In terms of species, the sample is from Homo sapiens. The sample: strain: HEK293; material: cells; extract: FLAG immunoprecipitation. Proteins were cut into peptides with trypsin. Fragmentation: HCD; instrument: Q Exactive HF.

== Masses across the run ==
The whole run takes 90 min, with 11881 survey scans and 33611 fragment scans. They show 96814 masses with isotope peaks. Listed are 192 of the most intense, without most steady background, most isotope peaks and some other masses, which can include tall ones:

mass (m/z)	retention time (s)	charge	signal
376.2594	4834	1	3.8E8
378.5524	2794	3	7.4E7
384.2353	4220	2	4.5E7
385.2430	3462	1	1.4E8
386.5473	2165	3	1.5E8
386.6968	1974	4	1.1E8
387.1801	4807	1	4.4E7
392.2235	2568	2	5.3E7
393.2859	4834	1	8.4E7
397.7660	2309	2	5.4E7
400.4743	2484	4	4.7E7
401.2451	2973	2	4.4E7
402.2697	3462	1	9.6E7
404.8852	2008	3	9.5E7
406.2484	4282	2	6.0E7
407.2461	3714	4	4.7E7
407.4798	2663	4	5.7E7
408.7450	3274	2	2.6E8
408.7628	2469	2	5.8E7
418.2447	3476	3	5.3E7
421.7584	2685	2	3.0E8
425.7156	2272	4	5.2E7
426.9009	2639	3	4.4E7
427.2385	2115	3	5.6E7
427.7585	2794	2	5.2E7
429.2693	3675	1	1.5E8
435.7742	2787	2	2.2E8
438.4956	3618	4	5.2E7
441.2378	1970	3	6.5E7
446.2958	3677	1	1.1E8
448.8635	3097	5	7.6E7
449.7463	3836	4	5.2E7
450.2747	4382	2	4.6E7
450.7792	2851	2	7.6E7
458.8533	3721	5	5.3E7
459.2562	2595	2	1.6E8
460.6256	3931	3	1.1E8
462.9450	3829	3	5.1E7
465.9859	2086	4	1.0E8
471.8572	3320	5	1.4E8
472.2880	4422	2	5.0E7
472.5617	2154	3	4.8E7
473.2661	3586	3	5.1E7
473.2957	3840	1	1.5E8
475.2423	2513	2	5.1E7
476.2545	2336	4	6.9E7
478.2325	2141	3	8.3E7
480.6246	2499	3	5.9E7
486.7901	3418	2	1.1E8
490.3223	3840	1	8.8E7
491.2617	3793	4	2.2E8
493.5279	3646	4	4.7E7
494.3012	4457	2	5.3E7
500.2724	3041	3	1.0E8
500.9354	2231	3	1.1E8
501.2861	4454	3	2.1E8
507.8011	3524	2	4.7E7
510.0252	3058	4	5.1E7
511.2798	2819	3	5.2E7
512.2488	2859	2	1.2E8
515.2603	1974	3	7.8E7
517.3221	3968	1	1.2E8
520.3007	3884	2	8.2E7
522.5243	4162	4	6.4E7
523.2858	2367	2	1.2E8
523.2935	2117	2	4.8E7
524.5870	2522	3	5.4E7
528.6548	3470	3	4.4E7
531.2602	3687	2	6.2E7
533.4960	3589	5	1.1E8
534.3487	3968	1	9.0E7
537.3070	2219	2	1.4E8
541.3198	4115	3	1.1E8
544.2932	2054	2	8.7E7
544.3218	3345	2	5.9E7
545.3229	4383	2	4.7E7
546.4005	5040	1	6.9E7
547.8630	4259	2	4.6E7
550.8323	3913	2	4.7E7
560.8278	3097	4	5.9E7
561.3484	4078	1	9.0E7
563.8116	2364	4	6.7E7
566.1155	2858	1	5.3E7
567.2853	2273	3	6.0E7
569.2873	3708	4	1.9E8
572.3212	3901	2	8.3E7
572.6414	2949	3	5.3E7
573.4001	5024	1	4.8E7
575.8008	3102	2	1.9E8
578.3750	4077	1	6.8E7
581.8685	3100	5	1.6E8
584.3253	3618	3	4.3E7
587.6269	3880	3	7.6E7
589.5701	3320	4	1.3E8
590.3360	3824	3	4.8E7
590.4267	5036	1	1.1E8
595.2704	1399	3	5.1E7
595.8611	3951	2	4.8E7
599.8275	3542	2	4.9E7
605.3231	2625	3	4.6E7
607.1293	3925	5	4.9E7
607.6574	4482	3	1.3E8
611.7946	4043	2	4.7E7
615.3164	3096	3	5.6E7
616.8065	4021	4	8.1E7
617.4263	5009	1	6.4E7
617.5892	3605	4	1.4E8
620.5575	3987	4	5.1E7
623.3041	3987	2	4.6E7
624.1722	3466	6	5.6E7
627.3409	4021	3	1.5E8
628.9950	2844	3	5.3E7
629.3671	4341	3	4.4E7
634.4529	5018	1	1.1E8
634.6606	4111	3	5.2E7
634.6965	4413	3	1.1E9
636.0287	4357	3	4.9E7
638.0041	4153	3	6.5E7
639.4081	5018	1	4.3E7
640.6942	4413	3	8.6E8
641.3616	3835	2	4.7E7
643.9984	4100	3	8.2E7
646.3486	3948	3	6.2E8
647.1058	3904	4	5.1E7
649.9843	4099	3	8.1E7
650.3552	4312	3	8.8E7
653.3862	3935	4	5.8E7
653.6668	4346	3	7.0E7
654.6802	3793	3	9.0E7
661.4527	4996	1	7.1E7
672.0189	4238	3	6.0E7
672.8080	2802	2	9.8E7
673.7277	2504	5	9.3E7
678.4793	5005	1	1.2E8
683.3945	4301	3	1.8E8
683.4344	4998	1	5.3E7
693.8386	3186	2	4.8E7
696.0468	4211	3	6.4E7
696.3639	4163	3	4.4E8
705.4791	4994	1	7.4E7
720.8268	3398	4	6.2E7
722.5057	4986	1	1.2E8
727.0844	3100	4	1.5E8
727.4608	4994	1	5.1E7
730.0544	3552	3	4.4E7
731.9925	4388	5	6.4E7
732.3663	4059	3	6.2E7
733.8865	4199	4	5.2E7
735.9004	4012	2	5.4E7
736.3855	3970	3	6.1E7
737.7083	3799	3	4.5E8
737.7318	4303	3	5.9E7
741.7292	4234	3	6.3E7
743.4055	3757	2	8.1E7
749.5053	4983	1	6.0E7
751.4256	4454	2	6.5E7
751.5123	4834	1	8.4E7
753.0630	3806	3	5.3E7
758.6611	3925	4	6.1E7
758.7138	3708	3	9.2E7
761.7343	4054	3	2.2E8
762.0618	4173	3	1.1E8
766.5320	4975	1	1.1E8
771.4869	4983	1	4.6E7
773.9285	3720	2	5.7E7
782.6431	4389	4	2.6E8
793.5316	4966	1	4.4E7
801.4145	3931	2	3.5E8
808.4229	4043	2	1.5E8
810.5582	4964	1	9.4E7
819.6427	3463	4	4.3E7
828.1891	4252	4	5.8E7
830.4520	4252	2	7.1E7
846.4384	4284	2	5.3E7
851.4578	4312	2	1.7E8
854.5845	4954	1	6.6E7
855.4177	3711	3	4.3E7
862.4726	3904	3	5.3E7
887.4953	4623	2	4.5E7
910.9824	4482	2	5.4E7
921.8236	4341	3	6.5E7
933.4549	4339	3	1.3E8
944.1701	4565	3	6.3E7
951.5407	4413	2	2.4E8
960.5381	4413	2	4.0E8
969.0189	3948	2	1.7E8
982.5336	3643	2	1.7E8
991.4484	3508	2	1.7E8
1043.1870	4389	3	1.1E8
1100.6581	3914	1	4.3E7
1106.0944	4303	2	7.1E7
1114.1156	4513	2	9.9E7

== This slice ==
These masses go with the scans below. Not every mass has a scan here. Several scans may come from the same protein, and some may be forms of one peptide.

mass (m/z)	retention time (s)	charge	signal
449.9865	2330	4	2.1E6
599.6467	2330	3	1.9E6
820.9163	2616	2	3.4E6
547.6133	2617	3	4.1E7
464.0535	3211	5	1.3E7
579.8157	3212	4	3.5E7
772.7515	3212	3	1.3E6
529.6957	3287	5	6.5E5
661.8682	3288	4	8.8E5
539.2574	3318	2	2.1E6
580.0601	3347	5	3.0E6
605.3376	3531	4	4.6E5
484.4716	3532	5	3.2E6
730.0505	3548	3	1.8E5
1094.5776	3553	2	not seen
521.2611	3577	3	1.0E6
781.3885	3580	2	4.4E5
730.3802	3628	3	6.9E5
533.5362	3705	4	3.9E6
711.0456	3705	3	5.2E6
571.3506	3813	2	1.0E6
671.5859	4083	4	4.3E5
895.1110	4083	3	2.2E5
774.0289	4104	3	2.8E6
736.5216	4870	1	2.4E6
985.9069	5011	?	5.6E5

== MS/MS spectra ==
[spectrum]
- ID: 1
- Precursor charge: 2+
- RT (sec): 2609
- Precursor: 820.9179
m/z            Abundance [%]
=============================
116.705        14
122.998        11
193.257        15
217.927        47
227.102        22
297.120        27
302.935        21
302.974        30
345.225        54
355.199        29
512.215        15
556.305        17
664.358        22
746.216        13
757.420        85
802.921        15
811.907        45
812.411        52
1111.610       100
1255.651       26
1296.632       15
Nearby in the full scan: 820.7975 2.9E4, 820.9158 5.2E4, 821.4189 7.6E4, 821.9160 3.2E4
Leading candidate: EGQAGSPEKPLSDLGR
Match confidence: probable, 90%
From: Histone acetyltransferase KAT6A (KAT6A, Q92794) (or a close relative)
Labelled peaks:
227.102	internal-PE
297.120	b3-H2O
345.225	y3
355.199	internal-PEK
512.215	b6-H2O
556.305	y10^2
757.420	y7
811.907	prec-H2O^2
812.411	prec-NH3^2
1111.610	y10
1255.651	y12
1296.632	b13

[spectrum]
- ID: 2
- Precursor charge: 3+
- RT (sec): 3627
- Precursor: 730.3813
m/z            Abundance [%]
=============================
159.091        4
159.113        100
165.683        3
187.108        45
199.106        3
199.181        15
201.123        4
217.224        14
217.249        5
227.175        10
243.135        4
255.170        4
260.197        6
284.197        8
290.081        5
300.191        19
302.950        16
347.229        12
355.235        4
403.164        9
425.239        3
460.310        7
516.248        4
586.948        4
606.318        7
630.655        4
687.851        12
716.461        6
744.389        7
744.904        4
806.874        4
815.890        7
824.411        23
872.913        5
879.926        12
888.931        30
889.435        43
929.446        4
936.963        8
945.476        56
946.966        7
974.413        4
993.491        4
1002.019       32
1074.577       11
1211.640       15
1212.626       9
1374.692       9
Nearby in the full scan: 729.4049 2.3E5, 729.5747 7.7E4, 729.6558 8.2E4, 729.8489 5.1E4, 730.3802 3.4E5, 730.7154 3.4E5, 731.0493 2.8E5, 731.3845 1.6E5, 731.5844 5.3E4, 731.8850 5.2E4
Leading candidate: SVILEC(+57.02)LYHQ(+0.98)NDKQISIK
Match confidence: uncertain, 50%
Could also be: SVILEC(+57.02)LYHQN(+0.98)DKQISIK - uncertain, 45%
From: Histone acetyltransferase KAT6A (KAT6A, Q92794)
Labelled peaks under the best match:
159.113	a2
187.108	b2
199.181	internal-IL-CO
201.123	internal-IS
227.175	internal-IL
243.135	internal-LE
260.197	y2
290.081	internal-EC(+57.02)
300.191	b3
347.229	y3
403.164	internal-LEC(+57.02)
460.310	y4
516.248	internal-ILEC(+57.02)
606.318	y10^2
630.655	y15^3
687.851	y11^2
716.461	y6
744.389	y12^2
815.890	y13-NH3^2
824.411	y13^2
879.926	y14-H2O^2
888.931	y14^2
889.435	y14^2+i
936.963	y15-NH3^2
945.476	y15^2
993.491	y16-NH3^2
1002.019	y16^2
1074.577	y9
1211.640	y10
1374.692	y11

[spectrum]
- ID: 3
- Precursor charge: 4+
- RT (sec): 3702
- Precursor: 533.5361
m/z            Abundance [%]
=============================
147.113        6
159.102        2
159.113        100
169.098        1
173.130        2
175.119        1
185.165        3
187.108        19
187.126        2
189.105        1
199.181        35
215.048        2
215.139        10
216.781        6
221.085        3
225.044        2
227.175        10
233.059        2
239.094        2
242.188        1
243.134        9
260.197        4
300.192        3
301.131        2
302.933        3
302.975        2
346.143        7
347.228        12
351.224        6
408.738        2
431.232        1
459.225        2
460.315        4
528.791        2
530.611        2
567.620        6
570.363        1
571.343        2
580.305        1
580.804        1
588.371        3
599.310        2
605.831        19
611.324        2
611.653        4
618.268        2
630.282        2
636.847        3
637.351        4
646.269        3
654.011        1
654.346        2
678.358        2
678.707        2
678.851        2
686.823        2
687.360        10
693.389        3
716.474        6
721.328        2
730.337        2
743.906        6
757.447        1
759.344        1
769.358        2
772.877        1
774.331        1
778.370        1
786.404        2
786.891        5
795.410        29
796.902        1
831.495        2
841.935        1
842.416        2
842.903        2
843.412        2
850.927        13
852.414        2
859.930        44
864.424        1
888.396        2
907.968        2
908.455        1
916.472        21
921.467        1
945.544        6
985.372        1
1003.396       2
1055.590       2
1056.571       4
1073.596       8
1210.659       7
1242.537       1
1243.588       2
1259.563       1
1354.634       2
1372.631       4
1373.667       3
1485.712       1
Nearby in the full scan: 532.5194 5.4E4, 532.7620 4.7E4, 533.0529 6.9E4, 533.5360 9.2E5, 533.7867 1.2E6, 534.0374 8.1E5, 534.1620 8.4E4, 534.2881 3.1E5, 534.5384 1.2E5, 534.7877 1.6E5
Leading candidate: SVILECLYHQNDKQISIK
Match confidence: secure, 99%
From: Histone acetyltransferase KAT6A (KAT6A, Q92794)
Labelled peaks:
147.113	y1
159.113	a2
169.098	b2-H2O
187.108	b2
199.181	internal-IL-CO
215.048	internal-EC-H2O
215.139	internal-LE-CO
227.175	internal-IL
233.059	internal-EC
242.188	y2-H2O
243.134	internal-LE
260.197	y2
300.192	b3
301.131	internal-YH
346.143	internal-LEC
347.228	y3
459.225	internal-ILEC
460.315	y4
528.791	y9-NH3^2
530.611	y13^3
570.363	y5-H2O
571.343	y5-NH3
588.371	y5
605.831	y10^2
611.324	y15^3
611.653	y15^3+i
678.358	y11-H2O^2
678.851	y11-NH3^2
687.360	y11^2
716.474	y6
743.906	y12^2
786.404	y13-H2O^2
786.891	y13-NH3^2
795.410	y13^2
831.495	y7
850.927	y14-H2O^2
859.930	y14^2
907.968	y15-NH3^2
916.472	y15^2
921.467	b8
945.544	y8
1055.590	y9-H2O
1056.571	y9-NH3
1073.596	y9
1210.659	y10

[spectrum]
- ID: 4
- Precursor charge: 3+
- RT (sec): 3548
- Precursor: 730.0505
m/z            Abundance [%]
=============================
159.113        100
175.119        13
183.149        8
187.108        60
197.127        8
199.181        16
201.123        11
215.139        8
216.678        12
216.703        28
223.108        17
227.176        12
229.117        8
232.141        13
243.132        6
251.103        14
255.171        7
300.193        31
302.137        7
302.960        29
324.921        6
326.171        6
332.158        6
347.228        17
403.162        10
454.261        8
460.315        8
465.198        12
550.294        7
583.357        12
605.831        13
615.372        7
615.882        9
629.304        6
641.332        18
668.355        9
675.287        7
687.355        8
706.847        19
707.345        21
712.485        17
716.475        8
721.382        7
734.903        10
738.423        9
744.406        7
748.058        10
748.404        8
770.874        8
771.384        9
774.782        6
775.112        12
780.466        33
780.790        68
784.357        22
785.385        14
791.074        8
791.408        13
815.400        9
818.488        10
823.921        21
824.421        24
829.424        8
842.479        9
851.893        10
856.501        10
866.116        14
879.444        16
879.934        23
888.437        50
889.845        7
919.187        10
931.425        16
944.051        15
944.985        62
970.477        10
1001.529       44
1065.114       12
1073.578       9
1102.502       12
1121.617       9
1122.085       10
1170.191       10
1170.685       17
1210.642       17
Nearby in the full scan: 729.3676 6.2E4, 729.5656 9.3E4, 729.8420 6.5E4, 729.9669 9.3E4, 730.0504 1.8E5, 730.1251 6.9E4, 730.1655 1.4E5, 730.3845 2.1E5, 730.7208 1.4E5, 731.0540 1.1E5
Relative to scan 3, the neutral mass is about 57.01 Da heavier. The peaks in common include that scan's b3, y3, y4, y6, y9, y10, y10^2 and y11^2. Moved by the same mass, divided by the ion's charge: scan 3's y13^2 to 823.921, y14^2 to 888.437, y15^2 to 944.985.
Leading candidate: SVILEC(+57.02)LYHQNDKQISIK
Match confidence: secure, 99%
From: Histone acetyltransferase KAT6A (KAT6A, Q92794)
Labelled peaks:
159.113	a2
187.108	b2
300.193	b3
347.228	y3
403.162	internal-LEC(+57.02)
460.315	y4
605.831	y10^2
687.355	y11^2
716.475	y6
734.903	y12-H2O^2
815.400	y13-NH3^2
823.921	y13^2
824.421	y13^2+i
879.444	y14-H2O^2
879.934	y14-NH3^2
888.437	y14^2
944.985	y15^2
1001.529	y16^2
1073.578	y9
1210.642	y10

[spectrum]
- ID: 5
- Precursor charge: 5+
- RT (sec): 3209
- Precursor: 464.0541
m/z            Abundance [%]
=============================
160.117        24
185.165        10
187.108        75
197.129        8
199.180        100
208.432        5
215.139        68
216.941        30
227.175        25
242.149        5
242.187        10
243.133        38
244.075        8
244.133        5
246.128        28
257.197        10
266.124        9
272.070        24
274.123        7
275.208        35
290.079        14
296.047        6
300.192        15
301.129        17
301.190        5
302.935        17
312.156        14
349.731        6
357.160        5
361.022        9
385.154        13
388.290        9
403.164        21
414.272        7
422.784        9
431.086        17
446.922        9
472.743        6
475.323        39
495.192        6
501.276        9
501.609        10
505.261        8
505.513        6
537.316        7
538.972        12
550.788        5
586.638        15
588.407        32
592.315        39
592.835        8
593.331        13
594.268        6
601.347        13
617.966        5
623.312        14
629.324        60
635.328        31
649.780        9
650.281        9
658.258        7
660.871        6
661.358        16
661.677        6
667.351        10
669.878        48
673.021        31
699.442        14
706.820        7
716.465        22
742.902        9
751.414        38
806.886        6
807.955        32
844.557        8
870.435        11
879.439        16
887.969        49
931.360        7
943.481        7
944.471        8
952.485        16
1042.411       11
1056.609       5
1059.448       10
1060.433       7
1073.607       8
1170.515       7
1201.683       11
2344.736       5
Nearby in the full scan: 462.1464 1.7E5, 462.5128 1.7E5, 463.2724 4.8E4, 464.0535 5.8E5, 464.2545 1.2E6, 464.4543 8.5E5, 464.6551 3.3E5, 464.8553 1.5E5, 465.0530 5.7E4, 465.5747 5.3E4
Compared with scan 4, the neutral mass is about 128.10 Da heavier. Shared peaks include that scan's b2 and b3. Moved by the same mass, divided by the ion's charge: scan 4's y3 to 475.323 (y4 here), y4 to 588.407 (y5 here), y9 to 1201.683 (y10 here), y10^2 to 669.878 (y11^2 here), y11^2 to 751.414 (y12^2 here).
Leading candidate: SVILEC(+57.02)LYHQNDKQISIKK
Match confidence: secure, 99%
From: Histone acetyltransferase KAT6A (KAT6A, Q92794)
Labelled peaks:
187.108	b2
199.180	internal-IL-CO
215.139	internal-LE-CO
227.175	internal-IL
242.149	internal-QI
242.187	internal-IK
243.133	internal-LE
246.128	internal-C(+57.02)L-CO
257.197	y2-H2O
266.124	internal-HQ
272.070	internal-EC(+57.02)-H2O
274.123	internal-C(+57.02)L
275.208	y2
290.079	internal-EC(+57.02)
300.192	b3
301.129	internal-YH
349.731	y6-H2O^2
385.154	internal-LEC(+57.02)-H2O
388.290	y3
403.164	internal-LEC(+57.02)
414.272	y7-NH3^2
422.784	y7^2
446.922	y11^3
475.323	y4
495.192	internal-HQND
501.276	y12^3
501.609	y12^3+i
537.316	y9^2
538.972	y13^3
588.407	y5
592.315	y14^3
592.835	y10-NH3^2
601.347	y10^2
635.328	y15^3
660.871	y11-H2O^2
661.358	y11-NH3^2
669.878	y11^2
673.021	y16^3
699.442	y6-NH3
716.465	y6
742.902	y12-NH3^2
751.414	y12^2
807.955	y13^2
844.557	y7
887.969	y14^2
943.481	y15-H2O^2
952.485	y15^2
1056.609	y9-NH3
1201.683	y10

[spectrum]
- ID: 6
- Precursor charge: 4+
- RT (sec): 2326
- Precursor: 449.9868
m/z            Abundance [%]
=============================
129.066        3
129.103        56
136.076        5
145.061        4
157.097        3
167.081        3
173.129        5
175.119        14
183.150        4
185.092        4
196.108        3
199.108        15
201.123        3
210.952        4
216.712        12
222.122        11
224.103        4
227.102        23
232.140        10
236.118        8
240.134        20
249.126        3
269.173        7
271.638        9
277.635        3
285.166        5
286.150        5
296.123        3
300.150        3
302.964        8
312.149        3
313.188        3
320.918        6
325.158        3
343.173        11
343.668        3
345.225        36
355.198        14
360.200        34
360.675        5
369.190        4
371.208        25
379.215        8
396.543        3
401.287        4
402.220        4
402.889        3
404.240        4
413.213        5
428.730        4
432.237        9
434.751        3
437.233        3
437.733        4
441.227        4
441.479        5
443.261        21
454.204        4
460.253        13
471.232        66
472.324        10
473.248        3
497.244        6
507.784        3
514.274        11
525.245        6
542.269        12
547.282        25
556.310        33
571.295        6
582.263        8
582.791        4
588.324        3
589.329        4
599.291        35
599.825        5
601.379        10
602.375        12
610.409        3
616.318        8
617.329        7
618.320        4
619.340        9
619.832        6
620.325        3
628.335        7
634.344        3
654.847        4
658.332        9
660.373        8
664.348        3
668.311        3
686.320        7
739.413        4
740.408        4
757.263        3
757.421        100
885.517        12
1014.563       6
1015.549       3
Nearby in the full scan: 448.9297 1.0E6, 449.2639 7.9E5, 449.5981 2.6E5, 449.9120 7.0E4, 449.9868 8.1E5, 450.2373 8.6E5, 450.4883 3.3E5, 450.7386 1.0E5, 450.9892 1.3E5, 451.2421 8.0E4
Against scan 1, this peptide measures about 156.10 Da heavier. Recurring here: that scan's y3, y7 and y10^2.
Leading candidate: REGQAGSPEKPLSDLGR
Match confidence: secure, 99%
From: Histone acetyltransferase KAT6A (KAT6A, Q92794) (or a close relative)
Labelled peaks:
129.066	internal-AG
145.061	internal-GS
157.097	internal-SP-CO
167.081	internal-SP-H2O
173.129	internal-LS-CO
175.119	y1
185.092	internal-SP
199.108	internal-PE-CO
201.123	internal-LS
227.102	internal-PE
232.140	y2
236.118	b4^2
271.638	b5^2
286.150	b2
300.150	b6^2
325.158	b3-H2O
343.173	b3
343.668	b7^2
345.225	y3
355.198	internal-PEK
371.208	y10^3
379.215	y7^2
434.751	y8-NH3^2
443.261	y8^2
454.204	b4-NH3
460.253	y4
471.232	b4
507.784	y9^2
514.274	a5
525.245	b5-NH3
542.269	b5
547.282	y5
556.310	y10^2
571.295	a6
582.263	b6-NH3
599.291	b6
599.825	y11^2
628.335	y12^2
654.847	y13-H2O^2
658.332	a7
660.373	y6
668.311	b7-H2O
686.320	b7
739.413	y7-H2O
757.421	y7
885.517	y8
1014.563	y9
Probably co-isolated: RQFPSKEALIR, 3+, precursor 448.93. Ions: b2 285.166, y3 401.287, b3 432.237, y4 472.324, b5 616.318

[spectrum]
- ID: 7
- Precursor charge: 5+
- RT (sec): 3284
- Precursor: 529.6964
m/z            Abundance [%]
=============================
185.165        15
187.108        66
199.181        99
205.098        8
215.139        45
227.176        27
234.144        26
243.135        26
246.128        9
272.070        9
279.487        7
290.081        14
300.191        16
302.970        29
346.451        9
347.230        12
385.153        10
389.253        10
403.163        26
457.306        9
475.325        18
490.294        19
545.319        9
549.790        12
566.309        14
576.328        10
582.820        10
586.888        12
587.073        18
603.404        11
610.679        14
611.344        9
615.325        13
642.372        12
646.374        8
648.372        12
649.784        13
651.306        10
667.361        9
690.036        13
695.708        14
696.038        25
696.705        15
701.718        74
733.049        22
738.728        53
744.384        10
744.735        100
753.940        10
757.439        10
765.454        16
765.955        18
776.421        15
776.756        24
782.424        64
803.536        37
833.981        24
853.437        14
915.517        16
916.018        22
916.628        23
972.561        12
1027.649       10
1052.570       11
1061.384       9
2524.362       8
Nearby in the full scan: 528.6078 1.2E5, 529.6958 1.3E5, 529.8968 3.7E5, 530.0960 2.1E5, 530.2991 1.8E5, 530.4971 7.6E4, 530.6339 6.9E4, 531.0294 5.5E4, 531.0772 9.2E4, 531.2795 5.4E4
Relative to scan 5, this peptide measures about 328.21 Da heavier. Shared peaks include scan 5's b2 and b3. Moved by the same mass, divided by the ion's charge: scan 5's y4 to 803.536 (y7 here), y5 to 916.628 (y8 here), y7^2 to 586.888 (y10^2 here), y10^2 to 765.454 (y13^2 here), y11^2 to 833.981 (y14^2 here).
Leading candidate: SVILEC(+57.02)LYHQNDKQISIKKLSK
Match confidence: secure, 99%
From: Histone acetyltransferase KAT6A (KAT6A, Q92794)
Labelled peaks:
187.108	b2
234.144	y2
300.191	b3
347.230	y3
385.153	internal-LEC(+57.02)-H2O
403.163	internal-LEC(+57.02)
457.306	y4-H2O
475.325	y4
586.888	y10^2
610.679	y15^3
648.372	y16^3
701.718	y17^3
744.735	y18^3
765.454	y13^2
765.955	y13^2+i
782.424	y19^3
803.536	y7
833.981	y14^2
915.517	y15^2
916.018	y15^2+i
916.628	y8
1027.649	y9-NH3

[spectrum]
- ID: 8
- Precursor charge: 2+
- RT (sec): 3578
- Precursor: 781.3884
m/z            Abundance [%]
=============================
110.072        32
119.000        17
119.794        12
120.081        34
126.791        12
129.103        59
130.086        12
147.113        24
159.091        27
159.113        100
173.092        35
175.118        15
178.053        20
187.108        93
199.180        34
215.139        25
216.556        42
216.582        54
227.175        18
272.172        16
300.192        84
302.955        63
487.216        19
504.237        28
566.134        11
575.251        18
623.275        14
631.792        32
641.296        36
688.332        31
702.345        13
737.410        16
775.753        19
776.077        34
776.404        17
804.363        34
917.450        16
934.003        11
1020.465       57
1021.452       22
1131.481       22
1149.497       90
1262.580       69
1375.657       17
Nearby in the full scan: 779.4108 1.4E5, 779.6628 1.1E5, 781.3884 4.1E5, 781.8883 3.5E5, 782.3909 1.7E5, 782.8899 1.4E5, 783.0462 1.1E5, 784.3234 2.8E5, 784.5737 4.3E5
Compared with scan 3, this peptide measures about 569.35 Da lighter. The peaks in common include scan 3's b2, b3 and y1. Moved by the same mass, divided by the ion's charge: scan 3's y9 to 504.237 (y4 here), y10 to 641.296 (y5 here), y14^2 to 575.251 (y9^2 here), y15^2 to 631.792 (y10^2 here).
Leading candidate: SVILECLYHQNDK
Match confidence: secure, 99%
From: Histone acetyltransferase KAT6A (KAT6A, Q92794)
Labelled peaks:
110.072	imm. H
129.103	y1-H2O
130.086	y1-NH3
147.113	y1
159.113	a2
187.108	b2
199.180	internal-IL-CO
227.175	internal-IL
300.192	b3
487.216	y4-NH3
504.237	y4
575.251	y9^2
623.275	y10-NH3^2
631.792	y10^2
641.296	y5
688.332	y11^2
804.363	y6
917.450	y7
1020.465	y8
1131.481	y9-H2O
1149.497	y9
1262.580	y10
1375.657	y11

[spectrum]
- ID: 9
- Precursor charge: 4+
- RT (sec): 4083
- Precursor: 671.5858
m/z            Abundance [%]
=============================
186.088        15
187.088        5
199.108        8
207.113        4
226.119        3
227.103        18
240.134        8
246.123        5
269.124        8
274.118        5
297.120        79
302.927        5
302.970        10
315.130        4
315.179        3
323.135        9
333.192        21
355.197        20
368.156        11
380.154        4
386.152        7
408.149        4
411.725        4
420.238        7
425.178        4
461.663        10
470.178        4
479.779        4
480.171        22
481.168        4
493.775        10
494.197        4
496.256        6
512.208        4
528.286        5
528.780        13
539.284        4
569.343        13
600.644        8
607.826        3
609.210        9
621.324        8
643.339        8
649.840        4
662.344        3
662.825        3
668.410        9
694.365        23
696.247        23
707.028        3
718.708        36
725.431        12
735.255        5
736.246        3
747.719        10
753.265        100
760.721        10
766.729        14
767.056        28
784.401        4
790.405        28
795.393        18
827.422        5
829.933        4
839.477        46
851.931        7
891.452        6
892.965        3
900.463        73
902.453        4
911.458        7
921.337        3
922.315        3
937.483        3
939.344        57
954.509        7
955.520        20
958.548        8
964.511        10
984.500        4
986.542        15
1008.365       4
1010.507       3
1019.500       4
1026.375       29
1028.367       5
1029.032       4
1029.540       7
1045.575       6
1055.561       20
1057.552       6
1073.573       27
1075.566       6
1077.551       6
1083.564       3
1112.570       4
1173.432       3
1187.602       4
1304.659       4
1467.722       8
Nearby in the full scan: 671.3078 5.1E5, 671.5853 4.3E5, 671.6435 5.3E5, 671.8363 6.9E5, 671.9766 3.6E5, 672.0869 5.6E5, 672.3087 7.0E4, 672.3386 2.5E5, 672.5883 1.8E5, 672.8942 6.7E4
Leading candidate: EGQAGSPEKPLSDLGRLSYMAYWK
Match confidence: secure, 99%
From: Histone acetyltransferase KAT6A (KAT6A, Q92794)
Labelled peaks:
297.120	b3-H2O
315.130	b3
333.192	y2
355.197	internal-PEK
368.156	b4-H2O
425.178	b5-H2O
496.256	y3
512.208	b6-H2O
600.644	y15^3
643.339	y16^3
694.365	y11^2
718.708	y18^3
747.719	y19^3
766.729	y20^3
790.405	y21^3
795.393	y13^2
851.931	y14^2
891.452	y15-H2O^2
900.463	y15^2
964.511	y16^2
984.500	b19-H2O^2
1029.032	y17^2
1029.540	y17^2+i
1077.551	y18^2
1112.570	y19-NH3^2

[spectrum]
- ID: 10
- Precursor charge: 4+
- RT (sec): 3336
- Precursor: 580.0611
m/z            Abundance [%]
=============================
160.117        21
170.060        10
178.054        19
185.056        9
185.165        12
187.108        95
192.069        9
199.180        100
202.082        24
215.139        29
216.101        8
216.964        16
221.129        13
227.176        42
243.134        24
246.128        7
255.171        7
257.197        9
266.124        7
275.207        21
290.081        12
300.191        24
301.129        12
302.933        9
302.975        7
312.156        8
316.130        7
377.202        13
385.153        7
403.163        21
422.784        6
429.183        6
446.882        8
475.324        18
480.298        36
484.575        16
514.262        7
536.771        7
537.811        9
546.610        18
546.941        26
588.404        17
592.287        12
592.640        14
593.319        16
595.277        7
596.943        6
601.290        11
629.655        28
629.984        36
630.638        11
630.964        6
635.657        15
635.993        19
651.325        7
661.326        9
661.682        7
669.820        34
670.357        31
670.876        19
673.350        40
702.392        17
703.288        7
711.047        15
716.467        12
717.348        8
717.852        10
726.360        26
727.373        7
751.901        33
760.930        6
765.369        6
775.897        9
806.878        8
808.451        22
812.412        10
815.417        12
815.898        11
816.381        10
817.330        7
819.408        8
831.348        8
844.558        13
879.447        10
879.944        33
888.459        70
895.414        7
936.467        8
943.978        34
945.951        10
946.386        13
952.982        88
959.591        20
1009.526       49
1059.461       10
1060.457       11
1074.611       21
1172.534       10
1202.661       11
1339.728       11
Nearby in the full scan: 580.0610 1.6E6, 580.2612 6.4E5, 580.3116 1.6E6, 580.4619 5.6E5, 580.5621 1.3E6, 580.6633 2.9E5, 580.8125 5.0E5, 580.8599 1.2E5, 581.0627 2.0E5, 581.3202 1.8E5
Against scan 5, the neutral mass is about 0.98 Da heavier. The peaks in common include that scan's b2, b3, y2, y4, y5, y6, y7 and y7^2. Shifted by that mass, divided by the ion's charge: that scan's y9^2 to 537.811, y10 to 1202.661, y12^2 to 751.901, y13^2 to 808.451, y14^2 to 888.459.
Leading candidate: SVILEC(+57.02)LYHQN(+0.98)DKQISIKK
Match confidence: secure, 99%
From: Histone acetyltransferase KAT6A (KAT6A, Q92794)
Labelled peaks:
187.108	b2
199.180	internal-IL-CO
215.139	internal-LE-CO
227.176	internal-IL
243.134	internal-LE
257.197	y2-H2O
266.124	internal-HQ
275.207	y2
290.081	internal-EC(+57.02)
300.191	b3
301.129	internal-YH
385.153	internal-LEC(+57.02)-H2O
403.163	internal-LEC(+57.02)
422.784	y7^2
475.324	y4
480.298	y8^2
537.811	y9^2
588.404	y5
592.640	y14^3
593.319	y10-NH3^2
635.657	y15^3
635.993	y15^3+i
673.350	y16^3
711.047	y17^3
716.467	y6
751.901	y12^2
808.451	y13^2
844.558	y7
879.447	y14-H2O^2
879.944	y14-NH3^2
888.459	y14^2
943.978	y15-H2O^2
952.982	y15^2
959.591	y8
1009.526	y16^2
1074.611	y9
1202.661	y10
1339.728	y11

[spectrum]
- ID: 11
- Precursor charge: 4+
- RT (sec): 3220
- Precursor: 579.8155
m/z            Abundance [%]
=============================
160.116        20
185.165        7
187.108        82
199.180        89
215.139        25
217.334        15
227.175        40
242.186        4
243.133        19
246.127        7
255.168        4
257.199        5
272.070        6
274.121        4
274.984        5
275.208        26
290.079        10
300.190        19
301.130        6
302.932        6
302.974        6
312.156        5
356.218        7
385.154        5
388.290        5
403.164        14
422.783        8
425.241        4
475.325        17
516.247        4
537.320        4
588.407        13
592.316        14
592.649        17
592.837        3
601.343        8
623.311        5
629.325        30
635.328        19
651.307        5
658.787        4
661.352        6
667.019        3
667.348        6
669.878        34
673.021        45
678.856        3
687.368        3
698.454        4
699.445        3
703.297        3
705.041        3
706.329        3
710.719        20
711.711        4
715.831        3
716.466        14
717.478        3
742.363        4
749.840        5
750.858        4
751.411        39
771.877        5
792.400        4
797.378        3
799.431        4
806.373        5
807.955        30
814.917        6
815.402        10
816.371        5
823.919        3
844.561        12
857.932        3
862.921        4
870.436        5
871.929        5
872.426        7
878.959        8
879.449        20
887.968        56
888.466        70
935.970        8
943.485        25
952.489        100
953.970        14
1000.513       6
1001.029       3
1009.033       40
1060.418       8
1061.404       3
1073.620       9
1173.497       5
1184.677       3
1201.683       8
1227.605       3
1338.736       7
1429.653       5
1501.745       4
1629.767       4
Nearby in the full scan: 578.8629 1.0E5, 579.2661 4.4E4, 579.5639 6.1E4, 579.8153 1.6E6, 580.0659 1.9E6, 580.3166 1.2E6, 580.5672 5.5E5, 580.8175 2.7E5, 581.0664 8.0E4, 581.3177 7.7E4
Same neutral mass as scan 5, in a different charge state and at about the same time. Recurring here: that scan's y11^2, y12^2, y13^2, y14^2, y14^3, y15^2, y15^3 and y16^3.
Leading candidate: SVILEC(+57.02)LYHQNDKQISIKK
Match confidence: secure, 99%
From: Histone acetyltransferase KAT6A (KAT6A, Q92794)
Labelled peaks:
187.108	b2
199.180	internal-IL-CO
215.139	internal-LE-CO
227.175	internal-IL
242.186	internal-IK
243.133	internal-LE
246.127	internal-C(+57.02)L-CO
257.199	y2-H2O
272.070	internal-EC(+57.02)-H2O
274.121	internal-C(+57.02)L
275.208	y2
290.079	internal-EC(+57.02)
300.190	b3
301.130	internal-YH
356.218	internal-ILE
385.154	internal-LEC(+57.02)-H2O
388.290	y3
403.164	internal-LEC(+57.02)
422.783	y7^2
475.325	y4
516.247	internal-ILEC(+57.02)
537.320	y9^2
588.407	y5
592.316	y14^3
592.649	y14^3+i
592.837	y10-NH3^2
601.343	y10^2
635.328	y15^3
669.878	y11^2
673.021	y16^3
698.454	y6-H2O
699.445	y6-NH3
710.719	y17^3
716.466	y6
751.411	y12^2
799.431	y13-NH3^2
807.955	y13^2
844.561	y7
878.959	y14-H2O^2
879.449	y14-NH3^2
887.968	y14^2
888.466	y14^2+i
943.485	y15-H2O^2
952.489	y15^2
1000.513	y16-NH3^2
1009.033	y16^2
1073.620	y9
1184.677	y10-NH3
1201.683	y10
1338.736	y11

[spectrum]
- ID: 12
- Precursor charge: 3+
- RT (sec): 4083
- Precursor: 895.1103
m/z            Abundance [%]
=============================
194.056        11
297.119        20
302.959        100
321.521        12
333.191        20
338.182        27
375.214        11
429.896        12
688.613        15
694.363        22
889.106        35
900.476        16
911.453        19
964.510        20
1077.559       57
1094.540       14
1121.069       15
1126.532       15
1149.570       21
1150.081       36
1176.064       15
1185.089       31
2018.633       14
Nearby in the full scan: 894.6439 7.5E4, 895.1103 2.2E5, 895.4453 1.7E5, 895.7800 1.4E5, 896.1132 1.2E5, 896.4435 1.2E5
Same neutral mass as scan 9, in a different charge state and at about the same time. Shared peaks include scan 9's y2, y11^2, y15^2, y16^2 and y18^2.
Leading candidate: EGQAGSPEKPLSDLGRLSYMAYWK
Match confidence: probable, 90%
From: Histone acetyltransferase KAT6A (KAT6A, Q92794)
Labelled peaks:
297.119	b3-H2O
333.191	y2
694.363	y11^2
889.106	prec-H2O^3
900.476	y15^2
964.510	y16^2
1077.559	y18^2
1094.540	b11
1121.069	y19^2
1149.570	y20^2
1150.081	y20^2+i
1176.064	b22^2
1185.089	y21^2

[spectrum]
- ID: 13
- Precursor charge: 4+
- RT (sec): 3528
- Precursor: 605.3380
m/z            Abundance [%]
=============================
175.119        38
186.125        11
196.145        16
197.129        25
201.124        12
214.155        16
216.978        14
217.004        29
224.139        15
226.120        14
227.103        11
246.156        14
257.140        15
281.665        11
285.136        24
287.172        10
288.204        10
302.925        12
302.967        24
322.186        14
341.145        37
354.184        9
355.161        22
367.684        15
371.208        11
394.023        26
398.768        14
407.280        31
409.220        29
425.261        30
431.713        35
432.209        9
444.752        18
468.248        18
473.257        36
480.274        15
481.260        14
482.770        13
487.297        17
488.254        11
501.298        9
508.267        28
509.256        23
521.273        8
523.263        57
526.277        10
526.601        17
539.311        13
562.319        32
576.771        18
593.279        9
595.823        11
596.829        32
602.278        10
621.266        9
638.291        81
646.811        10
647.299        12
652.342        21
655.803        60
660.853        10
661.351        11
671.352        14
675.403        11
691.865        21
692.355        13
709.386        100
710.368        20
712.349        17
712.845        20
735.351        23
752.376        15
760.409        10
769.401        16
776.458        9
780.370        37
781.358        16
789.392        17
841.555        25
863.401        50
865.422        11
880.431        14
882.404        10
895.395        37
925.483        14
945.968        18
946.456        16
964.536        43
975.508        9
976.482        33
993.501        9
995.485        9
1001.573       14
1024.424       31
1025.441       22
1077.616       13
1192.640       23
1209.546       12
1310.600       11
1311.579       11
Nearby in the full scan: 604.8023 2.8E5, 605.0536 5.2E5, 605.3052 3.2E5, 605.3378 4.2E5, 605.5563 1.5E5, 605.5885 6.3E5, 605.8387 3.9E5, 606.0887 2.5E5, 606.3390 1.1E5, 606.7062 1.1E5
Leading candidate: KLSKLTGIC(+57.02)PQDITSTLHHLR
Match confidence: secure, 99%
From: Histone acetyltransferase KAT6A (KAT6A, Q92794)
Labelled peaks:
175.119	y1
281.665	y4^2
288.204	y2
322.186	y8^3
341.145	internal-PQD
425.261	y3
473.257	y12^3
482.770	y8^2
501.298	b9^2
526.601	y13^3
539.311	y9^2
562.319	y4
596.829	y10^2
652.342	y11-NH3^2
660.853	y11^2
661.351	y11^2+i
671.352	b12^2
675.403	y5
709.386	y12^2
776.458	y6
789.392	y13^2
841.555	b8
964.536	y8
1001.573	b9
1077.616	y9
1192.640	y10

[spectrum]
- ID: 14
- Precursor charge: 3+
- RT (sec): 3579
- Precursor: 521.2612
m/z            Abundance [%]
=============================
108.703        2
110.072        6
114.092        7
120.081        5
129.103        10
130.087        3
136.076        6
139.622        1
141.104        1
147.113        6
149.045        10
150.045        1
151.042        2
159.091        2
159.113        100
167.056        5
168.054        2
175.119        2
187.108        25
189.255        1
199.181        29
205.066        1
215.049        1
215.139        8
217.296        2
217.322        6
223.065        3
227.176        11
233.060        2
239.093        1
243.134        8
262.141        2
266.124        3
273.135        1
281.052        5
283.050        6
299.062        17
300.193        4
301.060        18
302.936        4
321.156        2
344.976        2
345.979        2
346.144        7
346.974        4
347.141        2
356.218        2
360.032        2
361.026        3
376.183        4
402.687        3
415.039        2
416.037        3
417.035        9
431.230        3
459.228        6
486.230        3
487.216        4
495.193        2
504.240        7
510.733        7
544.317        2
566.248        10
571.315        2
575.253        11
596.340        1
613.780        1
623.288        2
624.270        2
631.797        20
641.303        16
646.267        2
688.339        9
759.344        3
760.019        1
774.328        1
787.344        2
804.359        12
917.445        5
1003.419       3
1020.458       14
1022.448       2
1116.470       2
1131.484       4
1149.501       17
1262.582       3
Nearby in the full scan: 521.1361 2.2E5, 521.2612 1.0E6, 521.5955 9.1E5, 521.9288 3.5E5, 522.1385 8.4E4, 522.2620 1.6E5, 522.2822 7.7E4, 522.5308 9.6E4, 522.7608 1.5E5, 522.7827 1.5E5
The same neutral mass as scan 8, in a different charge state and at about the same time. The peaks in common include that scan's y6, y7, y8, y9, y9^2, y10, y10^2 and y11^2.
Leading candidate: SVILECLYHQNDK
Match confidence: secure, 99%
From: Histone acetyltransferase KAT6A (KAT6A, Q92794)
Labelled peaks:
110.072	imm. H
129.103	y1-H2O
130.087	y1-NH3
136.076	imm. Y
147.113	y1
159.113	a2
187.108	b2
199.181	internal-IL-CO
205.066	internal-EC-CO
215.049	internal-EC-H2O
215.139	internal-LE-CO
227.176	internal-IL
233.060	internal-EC
243.134	internal-LE
262.141	y2
266.124	internal-HQ
300.193	b3
321.156	y5^2
346.144	internal-LEC
356.218	internal-ILE
376.183	y3
402.687	y6^2
459.228	y7^2
486.230	y4-H2O
487.216	y4-NH3
495.193	internal-HQND
504.240	y4
510.733	y8^2
566.248	y9-H2O^2
575.253	y9^2
623.288	y5-H2O
624.270	y5-NH3
631.797	y10^2
641.303	y5
688.339	y11^2
787.344	y6-NH3
804.359	y6
917.445	y7
1020.458	y8
1131.484	y9-H2O
1149.501	y9
1262.582	y10

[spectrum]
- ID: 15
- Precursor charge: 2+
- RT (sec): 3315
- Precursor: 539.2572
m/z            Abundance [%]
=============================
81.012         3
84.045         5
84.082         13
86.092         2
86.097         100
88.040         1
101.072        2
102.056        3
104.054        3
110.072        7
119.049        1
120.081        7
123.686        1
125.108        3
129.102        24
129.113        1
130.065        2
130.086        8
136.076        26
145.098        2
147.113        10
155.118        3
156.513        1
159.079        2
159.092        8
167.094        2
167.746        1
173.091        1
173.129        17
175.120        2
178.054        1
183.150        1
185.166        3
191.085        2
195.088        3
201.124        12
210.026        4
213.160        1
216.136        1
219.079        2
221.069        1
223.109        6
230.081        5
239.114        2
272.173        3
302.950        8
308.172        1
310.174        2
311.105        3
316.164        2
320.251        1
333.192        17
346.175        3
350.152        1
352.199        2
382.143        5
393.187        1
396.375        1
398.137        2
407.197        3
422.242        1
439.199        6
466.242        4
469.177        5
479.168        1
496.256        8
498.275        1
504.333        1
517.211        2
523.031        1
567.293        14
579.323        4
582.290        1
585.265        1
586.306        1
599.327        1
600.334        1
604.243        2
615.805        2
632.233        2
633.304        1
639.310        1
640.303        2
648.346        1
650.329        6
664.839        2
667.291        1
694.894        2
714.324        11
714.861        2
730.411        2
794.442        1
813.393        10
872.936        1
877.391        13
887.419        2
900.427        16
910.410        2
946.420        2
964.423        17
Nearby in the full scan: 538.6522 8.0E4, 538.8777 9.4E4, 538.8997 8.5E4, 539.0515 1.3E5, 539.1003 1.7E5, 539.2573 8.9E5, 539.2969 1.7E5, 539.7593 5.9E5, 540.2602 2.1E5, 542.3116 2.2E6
Leading candidate: LSYM(+15.99)AYWK
Match confidence: secure, 99%
From: Histone acetyltransferase KAT6A (KAT6A, Q92794)
Labelled peaks:
84.082	imm. K-NH3
86.097	imm. L/I
104.054	imm. M
129.102	y1-H2O
130.086	y1-NH3
136.076	imm. Y
147.113	y1
159.092	imm. W
173.129	a2
191.085	internal-M(+15.99)A-CO
201.124	b2
219.079	internal-M(+15.99)A
311.105	internal-YM(+15.99)
316.164	y2-NH3
333.192	y2
346.175	b3-H2O
350.152	internal-YW
382.143	internal-YM(+15.99)A
398.137	internal-SYM(+15.99)
439.199	y6^2
469.177	internal-SYM(+15.99)A
496.256	y3
567.293	y4
650.329	y5-CH4SO
714.324	y5
813.393	y6-CH4SO
877.391	y6
900.427	y7-CH4SO
946.420	y7-H2O
964.423	y7

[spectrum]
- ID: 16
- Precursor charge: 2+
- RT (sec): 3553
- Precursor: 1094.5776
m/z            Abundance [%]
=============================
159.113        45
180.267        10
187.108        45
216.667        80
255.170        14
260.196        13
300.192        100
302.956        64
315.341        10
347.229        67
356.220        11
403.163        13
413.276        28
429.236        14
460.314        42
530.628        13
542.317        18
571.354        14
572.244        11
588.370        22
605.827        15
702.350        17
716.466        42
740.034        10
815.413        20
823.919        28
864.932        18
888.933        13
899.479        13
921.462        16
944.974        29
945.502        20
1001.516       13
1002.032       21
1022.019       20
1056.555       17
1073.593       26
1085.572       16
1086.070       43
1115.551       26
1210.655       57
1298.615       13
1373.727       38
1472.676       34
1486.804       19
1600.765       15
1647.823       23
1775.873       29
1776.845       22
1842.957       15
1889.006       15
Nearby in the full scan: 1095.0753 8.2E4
The same neutral mass as scan 4, in a different charge state and at about the same time. Shared peaks include that scan's y4, y6, y9, y10, y10^2, y13^2, y15^2 and y16^2.
Leading candidate: SVILEC(+57.02)LYHQNDKQISIK
Match confidence: secure, 99%
From: Histone acetyltransferase KAT6A (KAT6A, Q92794)
Labelled peaks:
159.113	a2
187.108	b2
260.196	y2
300.192	b3
347.229	y3
356.220	internal-ILE
403.163	internal-LEC(+57.02)
413.276	b4
460.314	y4
542.317	b5
588.370	y5
605.827	y10^2
702.350	b6
716.466	y6
815.413	y13-NH3^2
823.919	y13^2
864.932	b14^2
921.462	b15^2
944.974	y15^2
1001.516	y16^2
1056.555	y9-NH3
1073.593	y9
1085.572	prec-H2O^2
1086.070	prec-NH3^2
1115.551	b9
1210.655	y10
1373.727	y11
1472.676	b12
1486.804	y12
1600.765	b13
1775.873	y14

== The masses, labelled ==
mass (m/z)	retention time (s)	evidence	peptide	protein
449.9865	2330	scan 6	REGQAGSPEKPLSDLGR	KAT6A (or a close relative)
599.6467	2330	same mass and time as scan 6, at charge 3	REGQAGSPEKPLSDLGR	KAT6A (or a close relative)
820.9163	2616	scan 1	EGQAGSPEKPLSDLGR	KAT6A (or a close relative)
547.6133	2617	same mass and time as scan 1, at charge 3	EGQAGSPEKPLSDLGR	KAT6A (or a close relative)
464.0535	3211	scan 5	SVILEC(+57.02)LYHQNDKQISIKK	KAT6A
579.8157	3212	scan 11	SVILEC(+57.02)LYHQNDKQISIKK	KAT6A
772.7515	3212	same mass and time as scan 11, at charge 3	SVILEC(+57.02)LYHQNDKQISIKK	KAT6A
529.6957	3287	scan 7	SVILEC(+57.02)LYHQNDKQISIKKLSK	KAT6A
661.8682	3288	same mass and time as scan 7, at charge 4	SVILEC(+57.02)LYHQNDKQISIKKLSK	KAT6A
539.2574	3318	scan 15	LSYM(+15.99)AYWK	KAT6A
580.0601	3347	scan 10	SVILEC(+57.02)LYHQN(+0.98)DKQISIKK	KAT6A
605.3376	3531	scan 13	KLSKLTGIC(+57.02)PQDITSTLHHLR	KAT6A
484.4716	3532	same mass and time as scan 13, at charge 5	KLSKLTGIC(+57.02)PQDITSTLHHLR	KAT6A
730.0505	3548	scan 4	SVILEC(+57.02)LYHQNDKQISIK	KAT6A
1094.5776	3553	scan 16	SVILEC(+57.02)LYHQNDKQISIK	KAT6A
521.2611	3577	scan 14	SVILECLYHQNDK	KAT6A
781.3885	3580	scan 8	SVILECLYHQNDK	KAT6A
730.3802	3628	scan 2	SVILEC(+57.02)LYHQ(+0.98)NDKQISIK (site uncertain)	KAT6A
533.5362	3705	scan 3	SVILECLYHQNDKQISIK	KAT6A
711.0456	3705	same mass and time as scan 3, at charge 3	SVILECLYHQNDKQISIK	KAT6A
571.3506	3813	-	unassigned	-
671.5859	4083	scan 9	EGQAGSPEKPLSDLGRLSYMAYWK	KAT6A
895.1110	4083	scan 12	EGQAGSPEKPLSDLGRLSYMAYWK	KAT6A
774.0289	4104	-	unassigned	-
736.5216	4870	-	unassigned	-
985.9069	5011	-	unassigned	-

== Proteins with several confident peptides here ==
- Scans 1, 2, 3, 4, 5, 6, 7, 8, 9, 10, 11, 12, 13, 14, 15 and 16: 9 peptides of Histone acetyltransferase KAT6A (KAT6A, Q92794). These scans cover residues 672-735 of its 2004 residues. 2 of the peptides could also come from a close relative.